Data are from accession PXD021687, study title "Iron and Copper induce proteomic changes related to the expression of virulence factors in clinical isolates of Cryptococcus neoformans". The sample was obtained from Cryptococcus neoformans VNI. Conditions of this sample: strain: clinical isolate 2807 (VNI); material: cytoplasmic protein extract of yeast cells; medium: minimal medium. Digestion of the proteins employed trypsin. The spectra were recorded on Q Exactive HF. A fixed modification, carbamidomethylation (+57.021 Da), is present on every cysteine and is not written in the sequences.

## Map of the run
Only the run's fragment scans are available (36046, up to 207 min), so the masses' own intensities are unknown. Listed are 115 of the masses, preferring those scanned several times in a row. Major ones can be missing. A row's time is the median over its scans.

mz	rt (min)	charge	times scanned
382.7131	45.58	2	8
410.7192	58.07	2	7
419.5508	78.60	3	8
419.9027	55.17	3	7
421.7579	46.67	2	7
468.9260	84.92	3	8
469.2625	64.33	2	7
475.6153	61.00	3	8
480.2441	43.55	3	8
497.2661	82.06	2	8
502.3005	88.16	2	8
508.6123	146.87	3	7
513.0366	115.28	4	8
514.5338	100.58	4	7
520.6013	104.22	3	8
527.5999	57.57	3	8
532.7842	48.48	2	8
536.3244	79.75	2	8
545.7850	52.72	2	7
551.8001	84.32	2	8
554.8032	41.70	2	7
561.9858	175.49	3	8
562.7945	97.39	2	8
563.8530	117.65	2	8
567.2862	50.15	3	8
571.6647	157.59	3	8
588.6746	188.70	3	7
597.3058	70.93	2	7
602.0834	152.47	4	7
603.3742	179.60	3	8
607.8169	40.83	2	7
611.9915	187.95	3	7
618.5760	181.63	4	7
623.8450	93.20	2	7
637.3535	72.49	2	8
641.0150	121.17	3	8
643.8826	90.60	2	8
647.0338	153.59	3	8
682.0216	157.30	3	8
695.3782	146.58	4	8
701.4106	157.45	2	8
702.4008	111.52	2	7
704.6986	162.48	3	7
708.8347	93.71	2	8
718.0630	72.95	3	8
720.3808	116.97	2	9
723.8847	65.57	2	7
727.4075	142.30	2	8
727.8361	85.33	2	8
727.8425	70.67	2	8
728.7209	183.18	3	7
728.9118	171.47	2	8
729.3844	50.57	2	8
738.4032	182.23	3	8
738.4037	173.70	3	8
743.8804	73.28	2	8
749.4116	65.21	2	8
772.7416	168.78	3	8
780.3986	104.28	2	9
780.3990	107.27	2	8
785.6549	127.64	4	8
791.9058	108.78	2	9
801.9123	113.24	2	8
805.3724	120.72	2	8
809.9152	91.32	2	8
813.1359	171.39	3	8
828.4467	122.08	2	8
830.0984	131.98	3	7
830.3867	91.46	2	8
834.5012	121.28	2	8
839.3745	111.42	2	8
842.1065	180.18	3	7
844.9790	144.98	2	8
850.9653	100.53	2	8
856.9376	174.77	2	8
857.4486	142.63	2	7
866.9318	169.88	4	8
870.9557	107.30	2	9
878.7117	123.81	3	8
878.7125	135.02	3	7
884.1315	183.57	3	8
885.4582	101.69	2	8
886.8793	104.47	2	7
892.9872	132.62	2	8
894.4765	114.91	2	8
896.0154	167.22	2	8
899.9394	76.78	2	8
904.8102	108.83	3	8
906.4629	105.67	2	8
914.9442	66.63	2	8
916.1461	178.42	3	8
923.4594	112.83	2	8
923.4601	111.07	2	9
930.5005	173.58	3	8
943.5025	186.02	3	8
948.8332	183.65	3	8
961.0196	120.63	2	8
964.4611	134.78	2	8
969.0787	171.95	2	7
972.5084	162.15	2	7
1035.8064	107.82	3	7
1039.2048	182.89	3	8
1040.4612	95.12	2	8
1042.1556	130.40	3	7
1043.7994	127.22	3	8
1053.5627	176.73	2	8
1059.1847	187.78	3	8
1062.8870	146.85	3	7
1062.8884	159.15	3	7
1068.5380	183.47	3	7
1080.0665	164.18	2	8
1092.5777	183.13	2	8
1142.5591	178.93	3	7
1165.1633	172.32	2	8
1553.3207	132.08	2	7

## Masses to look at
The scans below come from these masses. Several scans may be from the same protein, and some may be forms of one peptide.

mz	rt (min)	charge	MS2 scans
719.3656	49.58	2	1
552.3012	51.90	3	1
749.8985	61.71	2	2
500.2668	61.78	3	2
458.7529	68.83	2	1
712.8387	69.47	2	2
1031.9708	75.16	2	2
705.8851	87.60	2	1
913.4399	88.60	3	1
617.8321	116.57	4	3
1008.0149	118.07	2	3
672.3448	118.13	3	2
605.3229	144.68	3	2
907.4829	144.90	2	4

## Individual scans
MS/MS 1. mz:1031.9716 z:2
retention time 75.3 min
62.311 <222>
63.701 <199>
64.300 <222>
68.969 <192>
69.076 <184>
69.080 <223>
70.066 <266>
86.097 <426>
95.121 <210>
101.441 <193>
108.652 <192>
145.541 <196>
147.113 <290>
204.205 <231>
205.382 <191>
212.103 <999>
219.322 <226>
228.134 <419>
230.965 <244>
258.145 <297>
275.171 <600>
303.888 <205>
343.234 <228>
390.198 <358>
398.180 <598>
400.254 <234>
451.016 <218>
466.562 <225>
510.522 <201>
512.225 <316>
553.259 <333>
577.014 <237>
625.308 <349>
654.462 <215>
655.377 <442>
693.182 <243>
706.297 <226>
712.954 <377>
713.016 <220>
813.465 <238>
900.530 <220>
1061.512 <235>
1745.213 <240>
Peptide candidates: {"INPNWNEPTSDEIYDQK": "90%"}
Peak identities:
147.113,y(1) +K
275.171,y(2) +Q
390.198,y(3) +D
553.259,y(4) +Y
228.134,b(2) +IN
625.308,b(5) +PNW
258.145,y(2)-NH3
398.180,internal PNW
512.225,internal NPNW
70.066,Imm-P
86.097,Imm-L/I

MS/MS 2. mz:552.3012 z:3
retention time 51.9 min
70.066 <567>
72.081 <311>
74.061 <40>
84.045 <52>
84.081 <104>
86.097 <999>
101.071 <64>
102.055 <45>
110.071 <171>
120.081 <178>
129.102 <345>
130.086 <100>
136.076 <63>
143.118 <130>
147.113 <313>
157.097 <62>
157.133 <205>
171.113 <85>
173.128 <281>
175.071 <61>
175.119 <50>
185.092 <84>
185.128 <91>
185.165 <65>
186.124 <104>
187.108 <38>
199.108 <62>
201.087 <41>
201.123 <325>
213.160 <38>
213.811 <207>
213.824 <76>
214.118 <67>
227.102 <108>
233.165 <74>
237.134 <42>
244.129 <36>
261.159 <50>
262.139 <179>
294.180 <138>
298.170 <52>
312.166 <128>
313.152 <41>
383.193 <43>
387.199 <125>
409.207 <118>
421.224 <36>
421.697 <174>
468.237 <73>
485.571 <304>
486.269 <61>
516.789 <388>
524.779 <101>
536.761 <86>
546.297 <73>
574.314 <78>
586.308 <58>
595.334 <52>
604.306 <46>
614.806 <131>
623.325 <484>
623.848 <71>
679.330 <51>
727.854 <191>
Peptide candidates: {"RTEVHPSGAIVVFDK": "99%"}
Peak identities:
147.113,y(1) +K
74.061,y(1)^2
262.139,y(2) +D
409.207,y(3) +F
516.789,y(10)^2
387.199,b(3) +RTE
486.269,b(4) +V
623.325,b(5) +H
312.166,b(5)^2
468.237,b(9)^2
524.779,b(10)^2 +I
574.314,b(11)^2 +V
623.848,b(12)^2 +V
129.102,y(1)-H2O
130.086,y(1)-NH3
244.129,y(2)-H2O
595.334,a(5)
546.297,prec-H2O^3
157.097,internal PS-CO
157.133,internal AI-CO
185.092,internal PS
185.128,internal AI
185.165,internal IV-CO
213.160,internal IV
237.134,internal VH
313.152,internal PSGA
70.066,Imm-P
72.081,Imm-V
84.045,Imm-E-H2O
84.081,Imm-K-NH3
86.097,Imm-L/I
102.055,Imm-E
110.071,Imm-H
120.081,Imm-F

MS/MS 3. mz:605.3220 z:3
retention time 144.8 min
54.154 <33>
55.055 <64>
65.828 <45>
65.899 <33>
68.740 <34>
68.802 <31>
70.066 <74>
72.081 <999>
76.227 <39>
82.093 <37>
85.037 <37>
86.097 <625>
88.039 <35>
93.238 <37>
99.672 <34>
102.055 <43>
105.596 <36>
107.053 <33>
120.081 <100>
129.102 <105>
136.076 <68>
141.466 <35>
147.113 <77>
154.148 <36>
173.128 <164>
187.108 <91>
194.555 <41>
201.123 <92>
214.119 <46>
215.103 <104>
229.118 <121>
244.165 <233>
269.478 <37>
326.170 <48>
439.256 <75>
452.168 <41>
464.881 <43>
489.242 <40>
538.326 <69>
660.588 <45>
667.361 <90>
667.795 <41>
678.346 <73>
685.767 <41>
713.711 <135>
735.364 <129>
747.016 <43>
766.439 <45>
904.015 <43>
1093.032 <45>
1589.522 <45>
Peptide candidates: {"LDPLDIVVDVGGVYDPK": "99%"}
Peak identities:
147.113,y(1) +K
244.165,y(2) +P
678.346,y(6)
735.364,y(7) +G
229.118,b(2) +LD
326.170,b(3) +P
439.256,b(4) +L
667.361,b(6) +DI
766.439,b(7) +V
129.102,y(1)-H2O
201.123,a(2)
187.108,internal VD-CO
214.119,internal VGG
215.103,internal VD
538.326,internal PLDIV
70.066,Imm-P
72.081,Imm-V
86.097,Imm-L/I
88.039,Imm-D
136.076,Imm-Y

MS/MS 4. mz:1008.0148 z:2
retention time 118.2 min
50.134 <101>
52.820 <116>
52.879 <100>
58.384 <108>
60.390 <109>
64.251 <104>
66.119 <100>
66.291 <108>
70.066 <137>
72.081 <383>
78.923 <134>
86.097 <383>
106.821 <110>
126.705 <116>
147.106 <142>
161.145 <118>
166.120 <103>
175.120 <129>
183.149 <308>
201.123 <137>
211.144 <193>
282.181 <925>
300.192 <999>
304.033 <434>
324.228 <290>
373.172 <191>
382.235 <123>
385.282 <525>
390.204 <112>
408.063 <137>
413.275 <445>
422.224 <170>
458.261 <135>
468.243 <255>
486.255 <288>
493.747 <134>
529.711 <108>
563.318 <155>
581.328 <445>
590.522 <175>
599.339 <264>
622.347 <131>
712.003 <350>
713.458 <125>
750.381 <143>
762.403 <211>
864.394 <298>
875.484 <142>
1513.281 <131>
Peptide candidates: {"TSSPILYILYPESETSSK": "90%"}
Peak identities:
422.224,y(4)
864.394,y(8)
373.172,b(4)
486.255,b(5) +I
599.339,b(6) +L
762.403,b(7) +Y
875.484,b(8) +I
468.243,b(5)-H2O
581.328,b(6)-H2O
458.261,a(5)
324.228,internal PIL
713.458,internal PILYIL
70.066,Imm-P
86.097,Imm-L/I

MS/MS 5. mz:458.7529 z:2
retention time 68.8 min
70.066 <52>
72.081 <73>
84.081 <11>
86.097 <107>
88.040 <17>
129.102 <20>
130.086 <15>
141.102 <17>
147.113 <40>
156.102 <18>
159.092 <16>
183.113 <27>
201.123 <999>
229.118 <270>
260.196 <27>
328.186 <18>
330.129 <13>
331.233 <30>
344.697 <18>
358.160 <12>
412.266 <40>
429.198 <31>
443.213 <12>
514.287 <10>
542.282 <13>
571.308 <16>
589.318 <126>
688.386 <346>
Peptide candidates: {"DIVEEALK": "99%"}
Peak identities:
147.113,y(1) +K
260.196,y(2) +L
331.233,y(3) +A
589.318,y(5) +EE
688.386,y(6) +V
344.697,y(6)^2
229.118,b(2) +DI
328.186,b(3) +V
129.102,y(1)-H2O
130.086,y(1)-NH3
571.308,y(5)-H2O
88.040,a(1)
201.123,a(2)
330.129,internal EEA
358.160,internal VEE
429.198,internal VEEA
443.213,internal EEAL
72.081,Imm-V
84.081,Imm-K-NH3
86.097,Imm-L/I

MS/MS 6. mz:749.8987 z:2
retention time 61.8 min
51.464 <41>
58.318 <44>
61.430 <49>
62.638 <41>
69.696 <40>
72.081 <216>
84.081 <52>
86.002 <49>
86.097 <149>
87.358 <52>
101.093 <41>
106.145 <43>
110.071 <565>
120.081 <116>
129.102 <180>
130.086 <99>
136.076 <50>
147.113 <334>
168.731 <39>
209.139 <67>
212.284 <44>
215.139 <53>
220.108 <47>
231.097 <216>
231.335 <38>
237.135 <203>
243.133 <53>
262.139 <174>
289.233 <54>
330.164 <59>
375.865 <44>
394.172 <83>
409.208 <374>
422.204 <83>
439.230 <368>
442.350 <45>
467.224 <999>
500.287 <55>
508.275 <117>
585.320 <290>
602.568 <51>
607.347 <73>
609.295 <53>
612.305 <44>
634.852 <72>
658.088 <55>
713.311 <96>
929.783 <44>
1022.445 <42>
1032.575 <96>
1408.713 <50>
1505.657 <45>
Relative to scan 2, this peptide measures about 156.10 Da lighter. Shared peaks include scan 2's y(1), y(2) and y(3). Moved by the same mass: that scan's b(3) to 231.097 (b(2) here), b(4) to 330.164 (b(3) here), b(5) to 467.224 (b(4) here).
Peptide candidates: {"TEVHPSGAIVVFDK": "99%"}
Peak identities:
147.113,y(1) +K
262.139,y(2) +D
409.208,y(3) +F
508.275,y(4) +V
607.347,y(5) +V
1032.575,y(10)
585.320,y(11)^2 +H
634.852,y(12)^2 +V
231.097,b(2) +TE
330.164,b(3) +V
467.224,b(4) +H
129.102,y(1)-H2O
130.086,y(1)-NH3
439.230,a(4)
209.139,internal VH-CO
237.135,internal VH
72.081,Imm-V
84.081,Imm-K-NH3
86.097,Imm-L/I
110.071,Imm-H
120.081,Imm-F

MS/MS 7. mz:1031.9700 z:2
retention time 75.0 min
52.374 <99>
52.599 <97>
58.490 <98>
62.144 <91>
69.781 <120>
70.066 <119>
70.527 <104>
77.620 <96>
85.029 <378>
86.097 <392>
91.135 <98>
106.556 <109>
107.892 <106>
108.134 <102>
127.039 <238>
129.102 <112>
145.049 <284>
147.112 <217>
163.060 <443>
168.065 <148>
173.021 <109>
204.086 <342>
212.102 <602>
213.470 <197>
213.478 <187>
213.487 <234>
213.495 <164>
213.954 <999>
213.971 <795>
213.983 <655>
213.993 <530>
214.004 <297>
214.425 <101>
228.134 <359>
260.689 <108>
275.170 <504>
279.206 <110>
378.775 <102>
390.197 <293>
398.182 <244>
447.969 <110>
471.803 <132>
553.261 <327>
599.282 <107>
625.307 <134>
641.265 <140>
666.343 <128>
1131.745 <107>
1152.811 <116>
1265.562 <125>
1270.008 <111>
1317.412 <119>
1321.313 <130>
Same precursor as scan 1 and at about the same time. Recurring here: that scan's b(2), b(5), y(1), y(2), y(3) and y(4).
Peptide candidates: {"INPNWNEPTSDEIYDQK": "90%"}
Peak identities:
147.112,y(1) +K
275.170,y(2) +Q
390.197,y(3) +D
553.261,y(4) +Y
666.343,y(5) +I
228.134,b(2) +IN
625.307,b(5) +PNW
129.102,y(1)-H2O
398.182,internal PNW
641.265,internal PNWNE
70.066,Imm-P
86.097,Imm-L/I

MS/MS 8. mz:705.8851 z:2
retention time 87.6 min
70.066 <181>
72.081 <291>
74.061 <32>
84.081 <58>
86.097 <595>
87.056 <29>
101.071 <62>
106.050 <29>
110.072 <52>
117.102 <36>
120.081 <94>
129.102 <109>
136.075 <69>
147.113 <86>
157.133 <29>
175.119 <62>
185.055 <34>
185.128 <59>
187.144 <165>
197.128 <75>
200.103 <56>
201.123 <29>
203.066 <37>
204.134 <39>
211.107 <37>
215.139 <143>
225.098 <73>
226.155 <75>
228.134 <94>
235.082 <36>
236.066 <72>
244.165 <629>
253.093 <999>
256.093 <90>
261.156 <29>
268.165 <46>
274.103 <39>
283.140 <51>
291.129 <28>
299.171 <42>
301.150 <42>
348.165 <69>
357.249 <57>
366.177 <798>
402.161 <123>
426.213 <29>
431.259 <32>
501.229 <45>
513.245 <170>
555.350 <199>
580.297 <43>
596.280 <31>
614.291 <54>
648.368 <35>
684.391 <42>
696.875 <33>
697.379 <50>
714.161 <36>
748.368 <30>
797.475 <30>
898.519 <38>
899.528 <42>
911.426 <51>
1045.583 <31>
Peptide candidates: {"DHLFTLEPTLPK": "99%"}
Peak identities:
147.113,y(1) +K
244.165,y(2) +P
357.249,y(3) +L
555.350,y(5) +PT
684.391,y(6) +E
797.475,y(7) +L
898.519,y(8) +T
1045.583,y(9) +F
648.368,y(11)^2 +HL
253.093,b(2) +DH
366.177,b(3) +L
513.245,b(4) +F
614.291,b(5) +T
129.102,y(1)-H2O
226.155,y(2)-H2O
235.082,b(2)-H2O
348.165,b(3)-H2O
596.280,b(5)-H2O
225.098,a(2)
696.875,prec-H2O^2
187.144,internal TL-CO
197.128,internal TL-H2O
215.139,internal TL
70.066,Imm-P
74.061,Imm-T
84.081,Imm-K-NH3
86.097,Imm-L/I
110.072,Imm-H
120.081,Imm-F
697.379,prec-H2O^2+i
899.528,y(8)+i

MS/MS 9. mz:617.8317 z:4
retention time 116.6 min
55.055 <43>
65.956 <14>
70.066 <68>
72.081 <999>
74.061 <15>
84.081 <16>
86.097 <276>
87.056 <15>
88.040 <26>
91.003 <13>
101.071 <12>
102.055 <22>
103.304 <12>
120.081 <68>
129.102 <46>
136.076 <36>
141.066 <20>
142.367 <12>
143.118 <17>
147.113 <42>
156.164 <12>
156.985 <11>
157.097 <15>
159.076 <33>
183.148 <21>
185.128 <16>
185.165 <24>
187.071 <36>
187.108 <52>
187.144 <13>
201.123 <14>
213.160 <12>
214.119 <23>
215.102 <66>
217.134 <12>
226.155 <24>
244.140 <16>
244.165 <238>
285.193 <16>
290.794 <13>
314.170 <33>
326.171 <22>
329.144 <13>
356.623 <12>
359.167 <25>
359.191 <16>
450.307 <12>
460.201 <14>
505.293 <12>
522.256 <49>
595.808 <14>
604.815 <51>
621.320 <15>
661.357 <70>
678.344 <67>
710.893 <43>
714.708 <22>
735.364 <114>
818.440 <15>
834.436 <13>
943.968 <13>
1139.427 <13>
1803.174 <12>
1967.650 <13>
Against scan 3, this peptide measures about 654.35 Da heavier. Shared peaks include scan 3's y(1), y(2), y(6) and y(7).
Peptide candidates: {"SRDPAKLDPLDIVVDVGGVYDPK": "99%"}
Peak identities:
147.113,y(1) +K
74.061,y(1)^2
244.165,y(2) +P
359.191,y(3) +D
522.256,y(4) +Y
621.320,y(5) +V
678.344,y(6) +G
735.364,y(7) +G
834.436,y(8) +V
244.140,b(2) +SR
359.167,b(3) +D
604.815,b(11)^2
661.357,b(12)^2 +I
710.893,b(13)^2 +V
129.102,y(1)-H2O
226.155,y(2)-H2O
595.808,b(11)-H2O^2
157.097,internal VG
185.165,internal IV-CO
187.108,internal VD-CO
213.160,internal IV
214.119,internal VGG
215.102,internal VD
314.170,internal VVD
326.171,internal LDP
329.144,internal DVGG
70.066,Imm-P
72.081,Imm-V
84.081,Imm-K-NH3
86.097,Imm-L/I
88.040,Imm-D
136.076,Imm-Y

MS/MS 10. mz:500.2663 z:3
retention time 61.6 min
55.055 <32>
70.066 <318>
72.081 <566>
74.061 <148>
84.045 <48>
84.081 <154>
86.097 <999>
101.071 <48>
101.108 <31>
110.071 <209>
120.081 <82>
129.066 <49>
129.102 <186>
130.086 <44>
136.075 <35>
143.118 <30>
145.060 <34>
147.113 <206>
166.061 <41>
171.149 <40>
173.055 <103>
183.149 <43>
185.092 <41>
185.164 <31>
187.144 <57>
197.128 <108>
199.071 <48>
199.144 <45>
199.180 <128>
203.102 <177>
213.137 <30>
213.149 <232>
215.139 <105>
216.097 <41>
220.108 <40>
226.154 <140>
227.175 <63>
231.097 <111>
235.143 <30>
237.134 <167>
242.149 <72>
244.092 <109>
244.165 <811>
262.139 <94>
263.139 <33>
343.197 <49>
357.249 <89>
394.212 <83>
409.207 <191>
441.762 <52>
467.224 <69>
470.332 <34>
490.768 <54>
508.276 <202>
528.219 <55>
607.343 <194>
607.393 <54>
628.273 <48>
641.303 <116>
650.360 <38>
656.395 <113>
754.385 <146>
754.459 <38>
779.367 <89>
Same neutral mass as scan 6, at another charge and at about the same time. Recurring here: that scan's b(2), b(4), y(1), y(2), y(3), y(4) and y(5).
Peptide candidates: {"TEVHPSGAIVVFDK": "99%"}
Peak identities:
147.113,y(1) +K
74.061,y(1)^2
262.139,y(2) +D
409.207,y(3) +F
508.276,y(4) +V
607.343,y(5) +V
231.097,b(2) +TE
467.224,b(4) +VH
779.367,b(8)
129.102,y(1)-H2O
130.086,y(1)-NH3
203.102,a(2)
101.071,internal GA-CO
129.066,internal GA
145.060,internal SG
171.149,internal VV-CO
185.092,internal PS
199.144,internal VV
216.097,internal SGA
237.134,internal VH
242.149,internal GAI
70.066,Imm-P
72.081,Imm-V
84.045,Imm-E-H2O
84.081,Imm-K-NH3
86.097,Imm-L/I
101.108,Imm-K
110.071,Imm-H
120.081,Imm-F

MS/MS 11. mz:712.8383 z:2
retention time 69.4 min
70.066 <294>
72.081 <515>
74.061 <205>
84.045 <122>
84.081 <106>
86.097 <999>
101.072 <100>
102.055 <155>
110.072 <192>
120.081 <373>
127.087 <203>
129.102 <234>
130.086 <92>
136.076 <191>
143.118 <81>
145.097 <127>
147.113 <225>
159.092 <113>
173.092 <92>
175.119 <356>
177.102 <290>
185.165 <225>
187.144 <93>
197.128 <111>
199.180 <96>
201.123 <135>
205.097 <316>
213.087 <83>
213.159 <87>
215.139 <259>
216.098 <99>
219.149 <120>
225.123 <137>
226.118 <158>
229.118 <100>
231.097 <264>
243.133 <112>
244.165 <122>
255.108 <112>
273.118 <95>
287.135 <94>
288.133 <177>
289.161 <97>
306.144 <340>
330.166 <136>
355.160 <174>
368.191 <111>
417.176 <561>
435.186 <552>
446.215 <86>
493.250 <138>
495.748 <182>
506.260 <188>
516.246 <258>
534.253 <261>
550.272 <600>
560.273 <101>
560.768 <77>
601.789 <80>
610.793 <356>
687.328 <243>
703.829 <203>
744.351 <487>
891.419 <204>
Peptide candidates: {"GFTEVFGHGGFNR": "99%"}
Peak identities:
175.119,y(1) +R
289.161,y(2) +N
493.250,y(4) +GF
550.272,y(5) +G
687.328,y(6) +H
744.351,y(7) +G
891.419,y(8) +F
446.215,y(8)^2
495.748,y(9)^2 +V
560.273,y(10)^2 +E
610.793,y(11)^2 +T
205.097,b(2) +GF
306.144,b(3) +T
435.186,b(4) +E
534.253,b(5) +V
601.789,y(11)-H2O^2
288.133,b(3)-H2O
417.176,b(4)-H2O
516.246,b(5)-H2O
177.102,a(2)
506.260,a(5)
703.829,prec-H2O^2
201.123,internal EV-CO
213.087,internal TE-H2O
229.118,internal EV
231.097,internal TE
330.166,internal TEV
72.081,Imm-V
74.061,Imm-T
84.045,Imm-E-H2O
102.055,Imm-E
110.072,Imm-H
120.081,Imm-F

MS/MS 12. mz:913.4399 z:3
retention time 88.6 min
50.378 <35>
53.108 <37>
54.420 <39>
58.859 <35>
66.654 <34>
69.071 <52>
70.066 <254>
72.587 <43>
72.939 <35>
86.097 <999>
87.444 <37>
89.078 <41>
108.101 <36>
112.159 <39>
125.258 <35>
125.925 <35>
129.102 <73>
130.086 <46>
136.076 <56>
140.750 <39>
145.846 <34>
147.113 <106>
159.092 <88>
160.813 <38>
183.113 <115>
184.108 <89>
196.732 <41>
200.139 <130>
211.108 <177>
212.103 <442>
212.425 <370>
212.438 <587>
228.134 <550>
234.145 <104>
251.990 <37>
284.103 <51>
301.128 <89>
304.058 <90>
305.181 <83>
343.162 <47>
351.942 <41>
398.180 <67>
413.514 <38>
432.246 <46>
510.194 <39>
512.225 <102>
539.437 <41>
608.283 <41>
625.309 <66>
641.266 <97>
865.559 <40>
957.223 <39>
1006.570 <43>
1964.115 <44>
Against scan 1, the neutral mass is about 675.37 Da heavier. Recurring here: that scan's b(2), b(5) and y(1).
Peptide candidates: {"INPNWNEPTSDEIYDQKFEIASK": "60%"}
Peak identities:
147.113,y(1) +K
234.145,y(2) +S
305.181,y(3) +A
228.134,b(2) +IN
625.309,b(5) +PNW
129.102,y(1)-H2O
130.086,y(1)-NH3
211.108,b(2)-NH3
608.283,b(5)-NH3
200.139,a(2)
184.108,internal NP-CO
212.103,internal NP
301.128,internal NW
398.180,internal PNW
512.225,internal NPNW
641.266,internal PNWNE
70.066,Imm-P
86.097,Imm-L/I
136.076,Imm-Y
159.092,Imm-W

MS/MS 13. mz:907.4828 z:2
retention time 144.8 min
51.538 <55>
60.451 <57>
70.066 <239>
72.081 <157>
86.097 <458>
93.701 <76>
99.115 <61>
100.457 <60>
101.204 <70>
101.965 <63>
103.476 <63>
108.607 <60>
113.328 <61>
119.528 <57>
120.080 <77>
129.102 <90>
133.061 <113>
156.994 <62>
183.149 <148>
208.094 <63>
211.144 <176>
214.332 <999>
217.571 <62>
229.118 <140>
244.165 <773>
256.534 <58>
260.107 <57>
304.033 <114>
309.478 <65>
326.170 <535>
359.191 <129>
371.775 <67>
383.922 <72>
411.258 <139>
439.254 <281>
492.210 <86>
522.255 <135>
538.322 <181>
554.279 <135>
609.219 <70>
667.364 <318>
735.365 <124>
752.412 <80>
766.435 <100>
Same neutral mass as scan 3, at another charge and at about the same time. Recurring here: scan 3's b(2), b(3), b(4), b(6), b(7), y(2) and y(7).
Peptide candidates: {"LDPLDIVVDVGGVYDPK": "99%"}
Peak identities:
244.165,y(2) +PK
359.191,y(3) +D
522.255,y(4) +Y
735.365,y(7) +GGV
229.118,b(2) +LD
326.170,b(3) +P
439.254,b(4) +L
554.279,b(5) +D
667.364,b(6) +I
766.435,b(7) +V
129.102,y(1)-H2O
411.258,a(4)
183.149,internal PL-CO
211.144,internal PL
538.322,internal PLDIV
70.066,Imm-P
72.081,Imm-V
86.097,Imm-L/I

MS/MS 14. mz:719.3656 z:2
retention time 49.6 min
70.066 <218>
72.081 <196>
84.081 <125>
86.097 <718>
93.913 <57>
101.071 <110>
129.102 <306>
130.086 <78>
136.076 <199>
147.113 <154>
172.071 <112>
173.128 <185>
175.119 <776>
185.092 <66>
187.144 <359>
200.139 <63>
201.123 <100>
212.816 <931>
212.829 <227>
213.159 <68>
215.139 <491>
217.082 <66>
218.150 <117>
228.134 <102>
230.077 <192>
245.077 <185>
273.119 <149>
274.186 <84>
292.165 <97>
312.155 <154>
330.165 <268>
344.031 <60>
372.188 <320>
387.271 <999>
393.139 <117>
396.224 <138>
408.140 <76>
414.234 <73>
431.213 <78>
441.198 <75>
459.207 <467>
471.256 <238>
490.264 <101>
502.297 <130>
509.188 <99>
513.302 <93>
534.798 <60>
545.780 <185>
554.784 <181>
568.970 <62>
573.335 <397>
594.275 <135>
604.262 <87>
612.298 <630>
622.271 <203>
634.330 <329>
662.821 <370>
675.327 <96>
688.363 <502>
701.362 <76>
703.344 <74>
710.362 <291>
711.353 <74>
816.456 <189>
Peptide candidates: {"LTDEYKDADLVR": "99%"}
Peak identities:
175.119,y(1) +R
274.186,y(2) +V
387.271,y(3) +L
502.297,y(4) +D
573.335,y(5) +A
688.363,y(6) +D
816.456,y(7) +K
490.264,y(8)^2 +Y
554.784,y(9)^2 +E
612.298,y(10)^2 +D
662.821,y(11)^2 +T
215.139,b(2) +LT
330.165,b(3) +D
459.207,b(4) +E
622.271,b(5) +Y
545.780,y(9)-H2O^2
312.155,b(3)-H2O
441.198,b(4)-H2O
604.262,b(5)-H2O
187.144,a(2)
431.213,a(4)
594.275,a(5)
710.362,prec-H2O^2
213.159,internal LV
217.082,internal TD
245.077,internal DE
292.165,internal YK
408.140,internal DEY
509.188,internal TDEY
72.081,Imm-V
84.081,Imm-K-NH3
86.097,Imm-L/I
136.076,Imm-Y

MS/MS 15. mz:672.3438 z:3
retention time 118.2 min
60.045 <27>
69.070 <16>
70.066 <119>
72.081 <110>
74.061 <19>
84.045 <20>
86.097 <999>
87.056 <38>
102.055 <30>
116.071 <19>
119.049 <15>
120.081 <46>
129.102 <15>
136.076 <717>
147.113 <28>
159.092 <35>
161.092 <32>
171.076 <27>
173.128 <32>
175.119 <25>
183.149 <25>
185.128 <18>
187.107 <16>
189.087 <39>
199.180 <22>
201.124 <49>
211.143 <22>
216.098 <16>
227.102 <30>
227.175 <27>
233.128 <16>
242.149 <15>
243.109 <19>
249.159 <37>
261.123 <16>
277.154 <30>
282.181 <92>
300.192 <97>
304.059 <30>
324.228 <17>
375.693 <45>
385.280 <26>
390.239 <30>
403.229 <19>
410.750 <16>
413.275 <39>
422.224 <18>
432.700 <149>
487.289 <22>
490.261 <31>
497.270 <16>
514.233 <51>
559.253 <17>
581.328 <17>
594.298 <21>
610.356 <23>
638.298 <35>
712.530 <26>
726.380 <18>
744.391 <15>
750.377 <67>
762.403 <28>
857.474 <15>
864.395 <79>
Same neutral mass as scan 4, at another charge and at about the same time. The peaks in common include that scan's b(7), y(4) and y(8).
Peptide candidates: {"TSSPILYILYPESETSSK": "90%"}
Peak identities:
147.113,y(1) +K
74.061,y(1)^2
161.092,y(3)^2 +SS
422.224,y(4) +T
638.298,y(6) +SE
864.395,y(8) +PE
432.700,y(8)^2
514.233,y(9)^2 +Y
189.087,b(2) +TS
762.403,b(7)
129.102,y(1)-H2O
171.076,b(2)-H2O
581.328,b(6)-H2O
744.391,b(7)-H2O
857.474,b(8)-H2O
183.149,internal PI-CO
199.180,internal IL-CO
211.143,internal PI
227.102,internal PE
227.175,internal IL
233.128,internal YP-CO
249.159,internal LY-CO
261.123,internal YP
277.154,internal LY
324.228,internal PIL
390.239,internal ILY
487.289,internal PILY
60.045,Imm-S
70.066,Imm-P
84.045,Imm-E-H2O
86.097,Imm-L/I
102.055,Imm-E
136.076,Imm-Y
Probably mixed in: ISVLPLGSAALAGNPYSLDR/3 at m/z 672.04, with y(1) 175.119, b(2) 201.124, b(3) 300.192, y(3) 403.229, b(4) 413.275, y(4) 490.261, y(6) 750.377

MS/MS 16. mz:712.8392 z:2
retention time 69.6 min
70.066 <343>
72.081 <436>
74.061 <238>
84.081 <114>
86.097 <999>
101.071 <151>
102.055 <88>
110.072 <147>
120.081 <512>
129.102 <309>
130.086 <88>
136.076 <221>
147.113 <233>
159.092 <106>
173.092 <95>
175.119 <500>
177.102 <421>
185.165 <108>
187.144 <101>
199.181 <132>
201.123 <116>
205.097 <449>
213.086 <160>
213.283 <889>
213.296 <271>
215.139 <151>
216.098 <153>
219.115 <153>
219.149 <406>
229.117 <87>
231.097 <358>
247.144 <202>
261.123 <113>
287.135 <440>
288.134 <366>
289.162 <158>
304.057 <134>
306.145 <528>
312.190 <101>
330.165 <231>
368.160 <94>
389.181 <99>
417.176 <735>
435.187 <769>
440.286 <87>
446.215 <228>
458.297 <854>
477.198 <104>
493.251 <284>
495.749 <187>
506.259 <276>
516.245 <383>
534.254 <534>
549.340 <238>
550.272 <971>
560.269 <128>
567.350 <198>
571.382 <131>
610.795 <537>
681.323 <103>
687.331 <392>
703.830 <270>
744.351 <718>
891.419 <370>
Same precursor as scan 11 and at about the same time. Recurring here: scan 11's y(5), y(6), y(7), y(8), y(8)^2, y(9)^2, y(10)^2 and y(11)^2.
Peptide candidates: {"GFTEVFGHGGFNR": "99%"}
Peak identities:
175.119,y(1) +R
289.162,y(2) +N
493.251,y(4) +GF
550.272,y(5) +G
687.331,y(6) +H
744.351,y(7) +G
891.419,y(8) +F
446.215,y(8)^2
495.749,y(9)^2 +V
560.269,y(10)^2 +E
610.795,y(11)^2 +T
205.097,b(2) +GF
306.145,b(3) +T
435.187,b(4) +E
534.254,b(5) +V
681.323,b(6) +F
288.134,b(3)-H2O
417.176,b(4)-H2O
516.245,b(5)-H2O
177.102,a(2)
506.259,a(5)
703.830,prec-H2O^2
201.123,internal EV-CO
213.086,internal TE-H2O
219.149,internal VF-CO
229.117,internal EV
231.097,internal TE
247.144,internal VF
330.165,internal TEV
72.081,Imm-V
74.061,Imm-T
102.055,Imm-E
110.072,Imm-H
120.081,Imm-F

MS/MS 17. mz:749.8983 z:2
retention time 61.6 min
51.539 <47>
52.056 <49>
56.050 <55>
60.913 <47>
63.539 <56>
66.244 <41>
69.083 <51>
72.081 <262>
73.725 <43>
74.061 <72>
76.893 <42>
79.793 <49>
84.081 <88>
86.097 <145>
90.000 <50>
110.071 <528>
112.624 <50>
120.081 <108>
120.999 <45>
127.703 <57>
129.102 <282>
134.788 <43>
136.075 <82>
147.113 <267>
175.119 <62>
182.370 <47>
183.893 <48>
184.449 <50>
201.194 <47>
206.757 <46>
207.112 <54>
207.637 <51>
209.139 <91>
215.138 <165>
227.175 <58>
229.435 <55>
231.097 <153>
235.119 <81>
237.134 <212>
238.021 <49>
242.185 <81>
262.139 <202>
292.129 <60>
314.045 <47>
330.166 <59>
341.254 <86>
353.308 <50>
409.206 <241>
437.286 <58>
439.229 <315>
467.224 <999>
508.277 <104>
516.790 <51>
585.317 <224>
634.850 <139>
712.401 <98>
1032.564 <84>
The same precursor as scan 6 and at about the same time. The peaks in common include scan 6's b(4), y(1), y(2), y(3), y(4), y(10), y(11)^2 and y(12)^2.
Peptide candidates: {"TEVHPSGAIVVFDK": "99%"}
Peak identities:
147.113,y(1) +K
262.139,y(2) +D
409.206,y(3) +F
508.277,y(4) +V
1032.564,y(10)
516.790,y(10)^2
585.317,y(11)^2 +H
634.850,y(12)^2 +V
231.097,b(2) +TE
330.166,b(3) +V
467.224,b(4) +H
129.102,y(1)-H2O
74.061,a(1)
439.229,a(4)
209.139,internal VH-CO
235.119,internal HP
237.134,internal VH
72.081,Imm-V
84.081,Imm-K-NH3
86.097,Imm-L/I
110.071,Imm-H
120.081,Imm-F

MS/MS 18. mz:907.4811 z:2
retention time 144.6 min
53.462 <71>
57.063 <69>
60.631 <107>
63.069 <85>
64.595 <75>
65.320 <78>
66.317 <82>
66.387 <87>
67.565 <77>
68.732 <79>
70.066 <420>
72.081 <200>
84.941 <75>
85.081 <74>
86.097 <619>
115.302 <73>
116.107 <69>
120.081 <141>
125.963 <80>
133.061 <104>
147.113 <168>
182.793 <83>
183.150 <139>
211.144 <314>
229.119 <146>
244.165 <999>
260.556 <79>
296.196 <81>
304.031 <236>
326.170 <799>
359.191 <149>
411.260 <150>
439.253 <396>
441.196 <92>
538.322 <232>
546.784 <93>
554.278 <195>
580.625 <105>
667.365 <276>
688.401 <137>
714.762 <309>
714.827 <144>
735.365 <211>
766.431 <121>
The same precursor as scan 13 and at about the same time. The peaks in common include that scan's b(3), b(4), b(5), b(6), b(7), y(2), y(3) and y(7).
Peptide candidates: {"LDPLDIVVDVGGVYDPK": "99%"}
Peak identities:
147.113,y(1) +K
244.165,y(2) +P
359.191,y(3) +D
735.365,y(7)
229.119,b(2) +LD
326.170,b(3) +P
439.253,b(4) +L
554.278,b(5) +D
667.365,b(6) +I
766.431,b(7) +V
411.260,a(4)
183.150,internal PL-CO
211.144,internal PL
441.196,internal DPLD
538.322,internal PLDIV
70.066,Imm-P
72.081,Imm-V
86.097,Imm-L/I

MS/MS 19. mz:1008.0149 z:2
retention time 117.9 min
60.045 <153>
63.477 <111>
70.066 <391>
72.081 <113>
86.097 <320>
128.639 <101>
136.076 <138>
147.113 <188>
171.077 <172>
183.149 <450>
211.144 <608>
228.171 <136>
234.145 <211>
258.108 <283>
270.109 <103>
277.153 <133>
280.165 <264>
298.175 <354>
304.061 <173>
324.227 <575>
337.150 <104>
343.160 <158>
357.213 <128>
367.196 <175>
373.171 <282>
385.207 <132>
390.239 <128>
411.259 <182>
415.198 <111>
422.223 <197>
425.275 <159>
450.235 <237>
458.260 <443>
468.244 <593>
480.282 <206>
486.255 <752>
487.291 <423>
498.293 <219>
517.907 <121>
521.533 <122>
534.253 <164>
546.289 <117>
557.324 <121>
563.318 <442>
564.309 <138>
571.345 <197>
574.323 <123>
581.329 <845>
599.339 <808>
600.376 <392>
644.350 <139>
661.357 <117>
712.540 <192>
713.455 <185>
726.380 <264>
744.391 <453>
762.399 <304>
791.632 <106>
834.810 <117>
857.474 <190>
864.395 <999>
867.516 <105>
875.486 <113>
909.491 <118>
The same precursor as scan 4 and at about the same time. Shared peaks include that scan's b(4), b(5), b(6), b(7), b(8), y(4) and y(8).
Peptide candidates: {"TSSPILYILYPESETSSK": "99%"}
Peak identities:
147.113,y(1) +K
234.145,y(2) +S
422.223,y(4) +TS
864.395,y(8)
373.171,b(4)
486.255,b(5) +I
599.339,b(6) +L
762.399,b(7) +Y
875.486,b(8) +I
171.077,b(2)-H2O
258.108,b(3)-H2O
468.244,b(5)-H2O
581.329,b(6)-H2O
744.391,b(7)-H2O
857.474,b(8)-H2O
458.260,a(5)
571.345,a(6)
183.149,internal PI-CO
211.144,internal PI
277.153,internal LY
280.165,internal SPI-H2O
298.175,internal SPI
324.227,internal PIL
385.207,internal SSPI
390.239,internal ILY
411.259,internal SPIL
487.291,internal PILY
600.376,internal PILYI
713.455,internal PILYIL
60.045,Imm-S
70.066,Imm-P
86.097,Imm-L/I
136.076,Imm-Y

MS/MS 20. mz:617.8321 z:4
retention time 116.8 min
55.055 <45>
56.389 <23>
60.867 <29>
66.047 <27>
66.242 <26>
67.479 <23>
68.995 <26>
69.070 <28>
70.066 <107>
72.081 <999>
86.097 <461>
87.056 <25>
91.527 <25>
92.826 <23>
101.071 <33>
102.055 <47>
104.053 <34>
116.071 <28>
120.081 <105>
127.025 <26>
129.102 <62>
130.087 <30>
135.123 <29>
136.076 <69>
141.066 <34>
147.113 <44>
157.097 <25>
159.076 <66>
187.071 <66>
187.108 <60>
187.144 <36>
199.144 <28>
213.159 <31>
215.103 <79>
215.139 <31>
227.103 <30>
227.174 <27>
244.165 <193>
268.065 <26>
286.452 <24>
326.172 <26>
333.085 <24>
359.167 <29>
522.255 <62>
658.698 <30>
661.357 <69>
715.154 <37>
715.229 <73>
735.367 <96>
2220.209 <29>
Same precursor as scan 9 and at about the same time. Shared peaks include scan 9's b(3), b(12)^2, y(1), y(2), y(4) and y(7).
Peptide candidates: {"SRDPAKLDPLDIVVDVGGVYDPK": "90%"}
Peak identities:
147.113,y(1) +K
244.165,y(2) +P
522.255,y(4) +YD
735.367,y(7) +GGV
359.167,b(3) +SRD
661.357,b(12)^2
129.102,y(1)-H2O
130.087,y(1)-NH3
157.097,internal VG
187.108,internal VD-CO
199.144,internal VV
213.159,internal IV
215.103,internal VD
326.172,internal LDP
70.066,Imm-P
72.081,Imm-V
86.097,Imm-L/I
136.076,Imm-Y

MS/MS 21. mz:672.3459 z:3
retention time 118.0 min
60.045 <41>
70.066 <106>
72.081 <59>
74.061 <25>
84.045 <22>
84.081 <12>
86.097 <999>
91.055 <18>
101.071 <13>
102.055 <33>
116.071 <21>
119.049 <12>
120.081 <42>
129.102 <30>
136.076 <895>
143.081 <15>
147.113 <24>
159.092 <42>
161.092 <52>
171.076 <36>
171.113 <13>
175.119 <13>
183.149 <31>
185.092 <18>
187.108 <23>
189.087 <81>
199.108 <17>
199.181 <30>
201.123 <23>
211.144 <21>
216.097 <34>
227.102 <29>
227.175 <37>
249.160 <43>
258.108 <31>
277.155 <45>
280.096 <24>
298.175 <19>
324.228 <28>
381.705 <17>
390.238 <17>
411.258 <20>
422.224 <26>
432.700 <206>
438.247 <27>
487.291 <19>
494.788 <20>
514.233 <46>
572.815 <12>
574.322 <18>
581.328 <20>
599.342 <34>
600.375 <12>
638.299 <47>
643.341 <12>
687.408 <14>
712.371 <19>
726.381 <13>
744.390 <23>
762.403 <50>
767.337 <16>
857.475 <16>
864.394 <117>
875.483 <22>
Same neutral mass as scan 19, in a different charge state and at about the same time. Shared peaks include that scan's b(6), b(7), b(8), y(1), y(4) and y(8).
Peptide candidates: {"TSSPILYILYPESETSSK": "99%"}
Peak identities:
147.113,y(1) +K
74.061,y(1)^2
161.092,y(3)^2 +SS
422.224,y(4) +T
638.299,y(6) +SE
767.337,y(7) +E
864.394,y(8) +P
432.700,y(8)^2
514.233,y(9)^2 +Y
189.087,b(2) +TS
599.342,b(6)
762.403,b(7) +Y
875.483,b(8) +I
129.102,y(1)-H2O
171.076,b(2)-H2O
258.108,b(3)-H2O
581.328,b(6)-H2O
744.390,b(7)-H2O
857.475,b(8)-H2O
183.149,internal PI-CO
185.092,internal SP
199.108,internal PE-CO
199.181,internal IL-CO
211.144,internal PI
227.102,internal PE
227.175,internal IL
249.160,internal LY-CO
277.155,internal LY
298.175,internal SPI
324.228,internal PIL
390.238,internal ILY
411.258,internal SPIL
487.291,internal PILY
600.375,internal PILYI
60.045,Imm-S
70.066,Imm-P
84.045,Imm-E-H2O
84.081,Imm-K-NH3
86.097,Imm-L/I
102.055,Imm-E
136.076,Imm-Y

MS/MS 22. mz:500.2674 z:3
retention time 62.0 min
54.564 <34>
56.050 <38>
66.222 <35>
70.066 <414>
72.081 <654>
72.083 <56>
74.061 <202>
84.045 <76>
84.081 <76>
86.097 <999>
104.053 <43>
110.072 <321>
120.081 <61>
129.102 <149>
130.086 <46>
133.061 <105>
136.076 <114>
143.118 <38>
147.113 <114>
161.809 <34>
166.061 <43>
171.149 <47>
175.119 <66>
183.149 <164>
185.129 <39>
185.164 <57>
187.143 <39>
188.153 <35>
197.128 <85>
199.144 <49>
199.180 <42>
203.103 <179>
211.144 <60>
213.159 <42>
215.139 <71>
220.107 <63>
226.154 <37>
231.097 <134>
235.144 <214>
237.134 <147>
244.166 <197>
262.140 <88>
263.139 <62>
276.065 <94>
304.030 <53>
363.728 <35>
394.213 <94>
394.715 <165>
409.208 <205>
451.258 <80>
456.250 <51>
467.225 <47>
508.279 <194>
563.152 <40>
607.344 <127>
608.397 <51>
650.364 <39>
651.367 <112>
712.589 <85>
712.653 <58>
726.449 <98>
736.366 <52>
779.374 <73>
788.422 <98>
Same neutral mass as scan 17, at another charge and at about the same time. The peaks in common include scan 17's b(2), b(4), y(1), y(2), y(3) and y(4).
Peptide candidates: {"TEVHPSGAIVVFDK": "99%"}
Peak identities:
147.113,y(1) +K
74.061,y(1)^2
262.140,y(2) +D
409.208,y(3) +F
508.279,y(4) +V
607.344,y(5) +V
231.097,b(2) +TE
467.225,b(4) +VH
779.374,b(8)
129.102,y(1)-H2O
130.086,y(1)-NH3
203.103,a(2)
171.149,internal VV-CO
185.129,internal AI
185.164,internal IV-CO
199.144,internal VV
213.159,internal IV
237.134,internal VH
70.066,Imm-P
72.081,Imm-V
84.045,Imm-E-H2O
84.081,Imm-K-NH3
86.097,Imm-L/I
110.072,Imm-H
120.081,Imm-F

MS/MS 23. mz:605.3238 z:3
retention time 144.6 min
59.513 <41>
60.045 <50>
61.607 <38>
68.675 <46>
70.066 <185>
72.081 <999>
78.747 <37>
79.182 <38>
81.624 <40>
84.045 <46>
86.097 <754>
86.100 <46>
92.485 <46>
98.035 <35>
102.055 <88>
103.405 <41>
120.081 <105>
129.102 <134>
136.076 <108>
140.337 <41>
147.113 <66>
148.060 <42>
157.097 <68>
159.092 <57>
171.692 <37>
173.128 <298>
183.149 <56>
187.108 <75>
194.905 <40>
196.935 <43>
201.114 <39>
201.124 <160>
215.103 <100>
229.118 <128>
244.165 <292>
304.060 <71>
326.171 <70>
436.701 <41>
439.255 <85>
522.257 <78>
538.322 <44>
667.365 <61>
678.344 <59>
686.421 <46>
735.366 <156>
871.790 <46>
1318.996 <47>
The same neutral mass as scan 13, in a different charge state and at about the same time. Shared peaks include scan 13's b(2), b(3), b(4), b(6), y(2), y(4) and y(7).
Peptide candidates: {"LDPLDIVVDVGGVYDPK": "99%"}
Peak identities:
147.113,y(1) +K
244.165,y(2) +P
522.257,y(4) +YD
678.344,y(6) +GV
735.366,y(7) +G
229.118,b(2) +LD
326.171,b(3) +P
439.255,b(4) +L
667.365,b(6) +DI
129.102,y(1)-H2O
201.124,a(2)
157.097,internal VG
187.108,internal VD-CO
215.103,internal VD
538.322,internal PLDIV
70.066,Imm-P
72.081,Imm-V
86.097,Imm-L/I
136.076,Imm-Y

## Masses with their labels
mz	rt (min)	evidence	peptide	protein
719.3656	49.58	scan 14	LTDEYKDADLVR	GAMM1 protein (J9VKZ1)
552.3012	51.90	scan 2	RTEVHPSGAIVVFDK	GAMM1 protein (J9VKZ1)
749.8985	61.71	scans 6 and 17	TEVHPSGAIVVFDK	GAMM1 protein (J9VKZ1)
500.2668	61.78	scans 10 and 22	TEVHPSGAIVVFDK	GAMM1 protein (J9VKZ1)
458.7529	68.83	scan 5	DIVEEALK	GAMM1 protein (J9VKZ1)
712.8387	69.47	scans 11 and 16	GFTEVFGHGGFNR	GAMM1 protein (J9VKZ1)
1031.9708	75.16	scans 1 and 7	INPNWNEPTSDEIYDQK	GAMM1 protein (J9VKZ1)
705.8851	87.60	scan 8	DHLFTLEPTLPK	GAMM1 protein (J9VKZ1)
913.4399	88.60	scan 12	INPNWNEPTSDEIYDQKFEIASK (uncertain)	GAMM1 protein (J9VKZ1), if the peptide is right
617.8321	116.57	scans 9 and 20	SRDPAKLDPLDIVVDVGGVYDPK	GAMM1 protein (J9VKZ1)
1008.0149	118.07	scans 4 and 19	TSSPILYILYPESETSSK	GAMM1 protein (J9VKZ1)
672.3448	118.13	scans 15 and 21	TSSPILYILYPESETSSK	GAMM1 protein (J9VKZ1)
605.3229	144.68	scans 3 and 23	LDPLDIVVDVGGVYDPK	GAMM1 protein (J9VKZ1)
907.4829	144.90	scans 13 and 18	LDPLDIVVDVGGVYDPK	GAMM1 protein (J9VKZ1)

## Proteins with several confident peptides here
- Scans 1, 2, 3, 4, 5, 6, 7, 8, 9, 10, 11, 13, 14, 15, 16, 17, 18, 19, 20, 21, 22 and 23: 10 peptides of GAMM1 protein (CNAG_06946, J9VKZ1). These scans cover residues 47-81, 91-103, 178-194, 222-229, 231-245 and 251-280 of its 348 residues. Scan 12 may belong here too.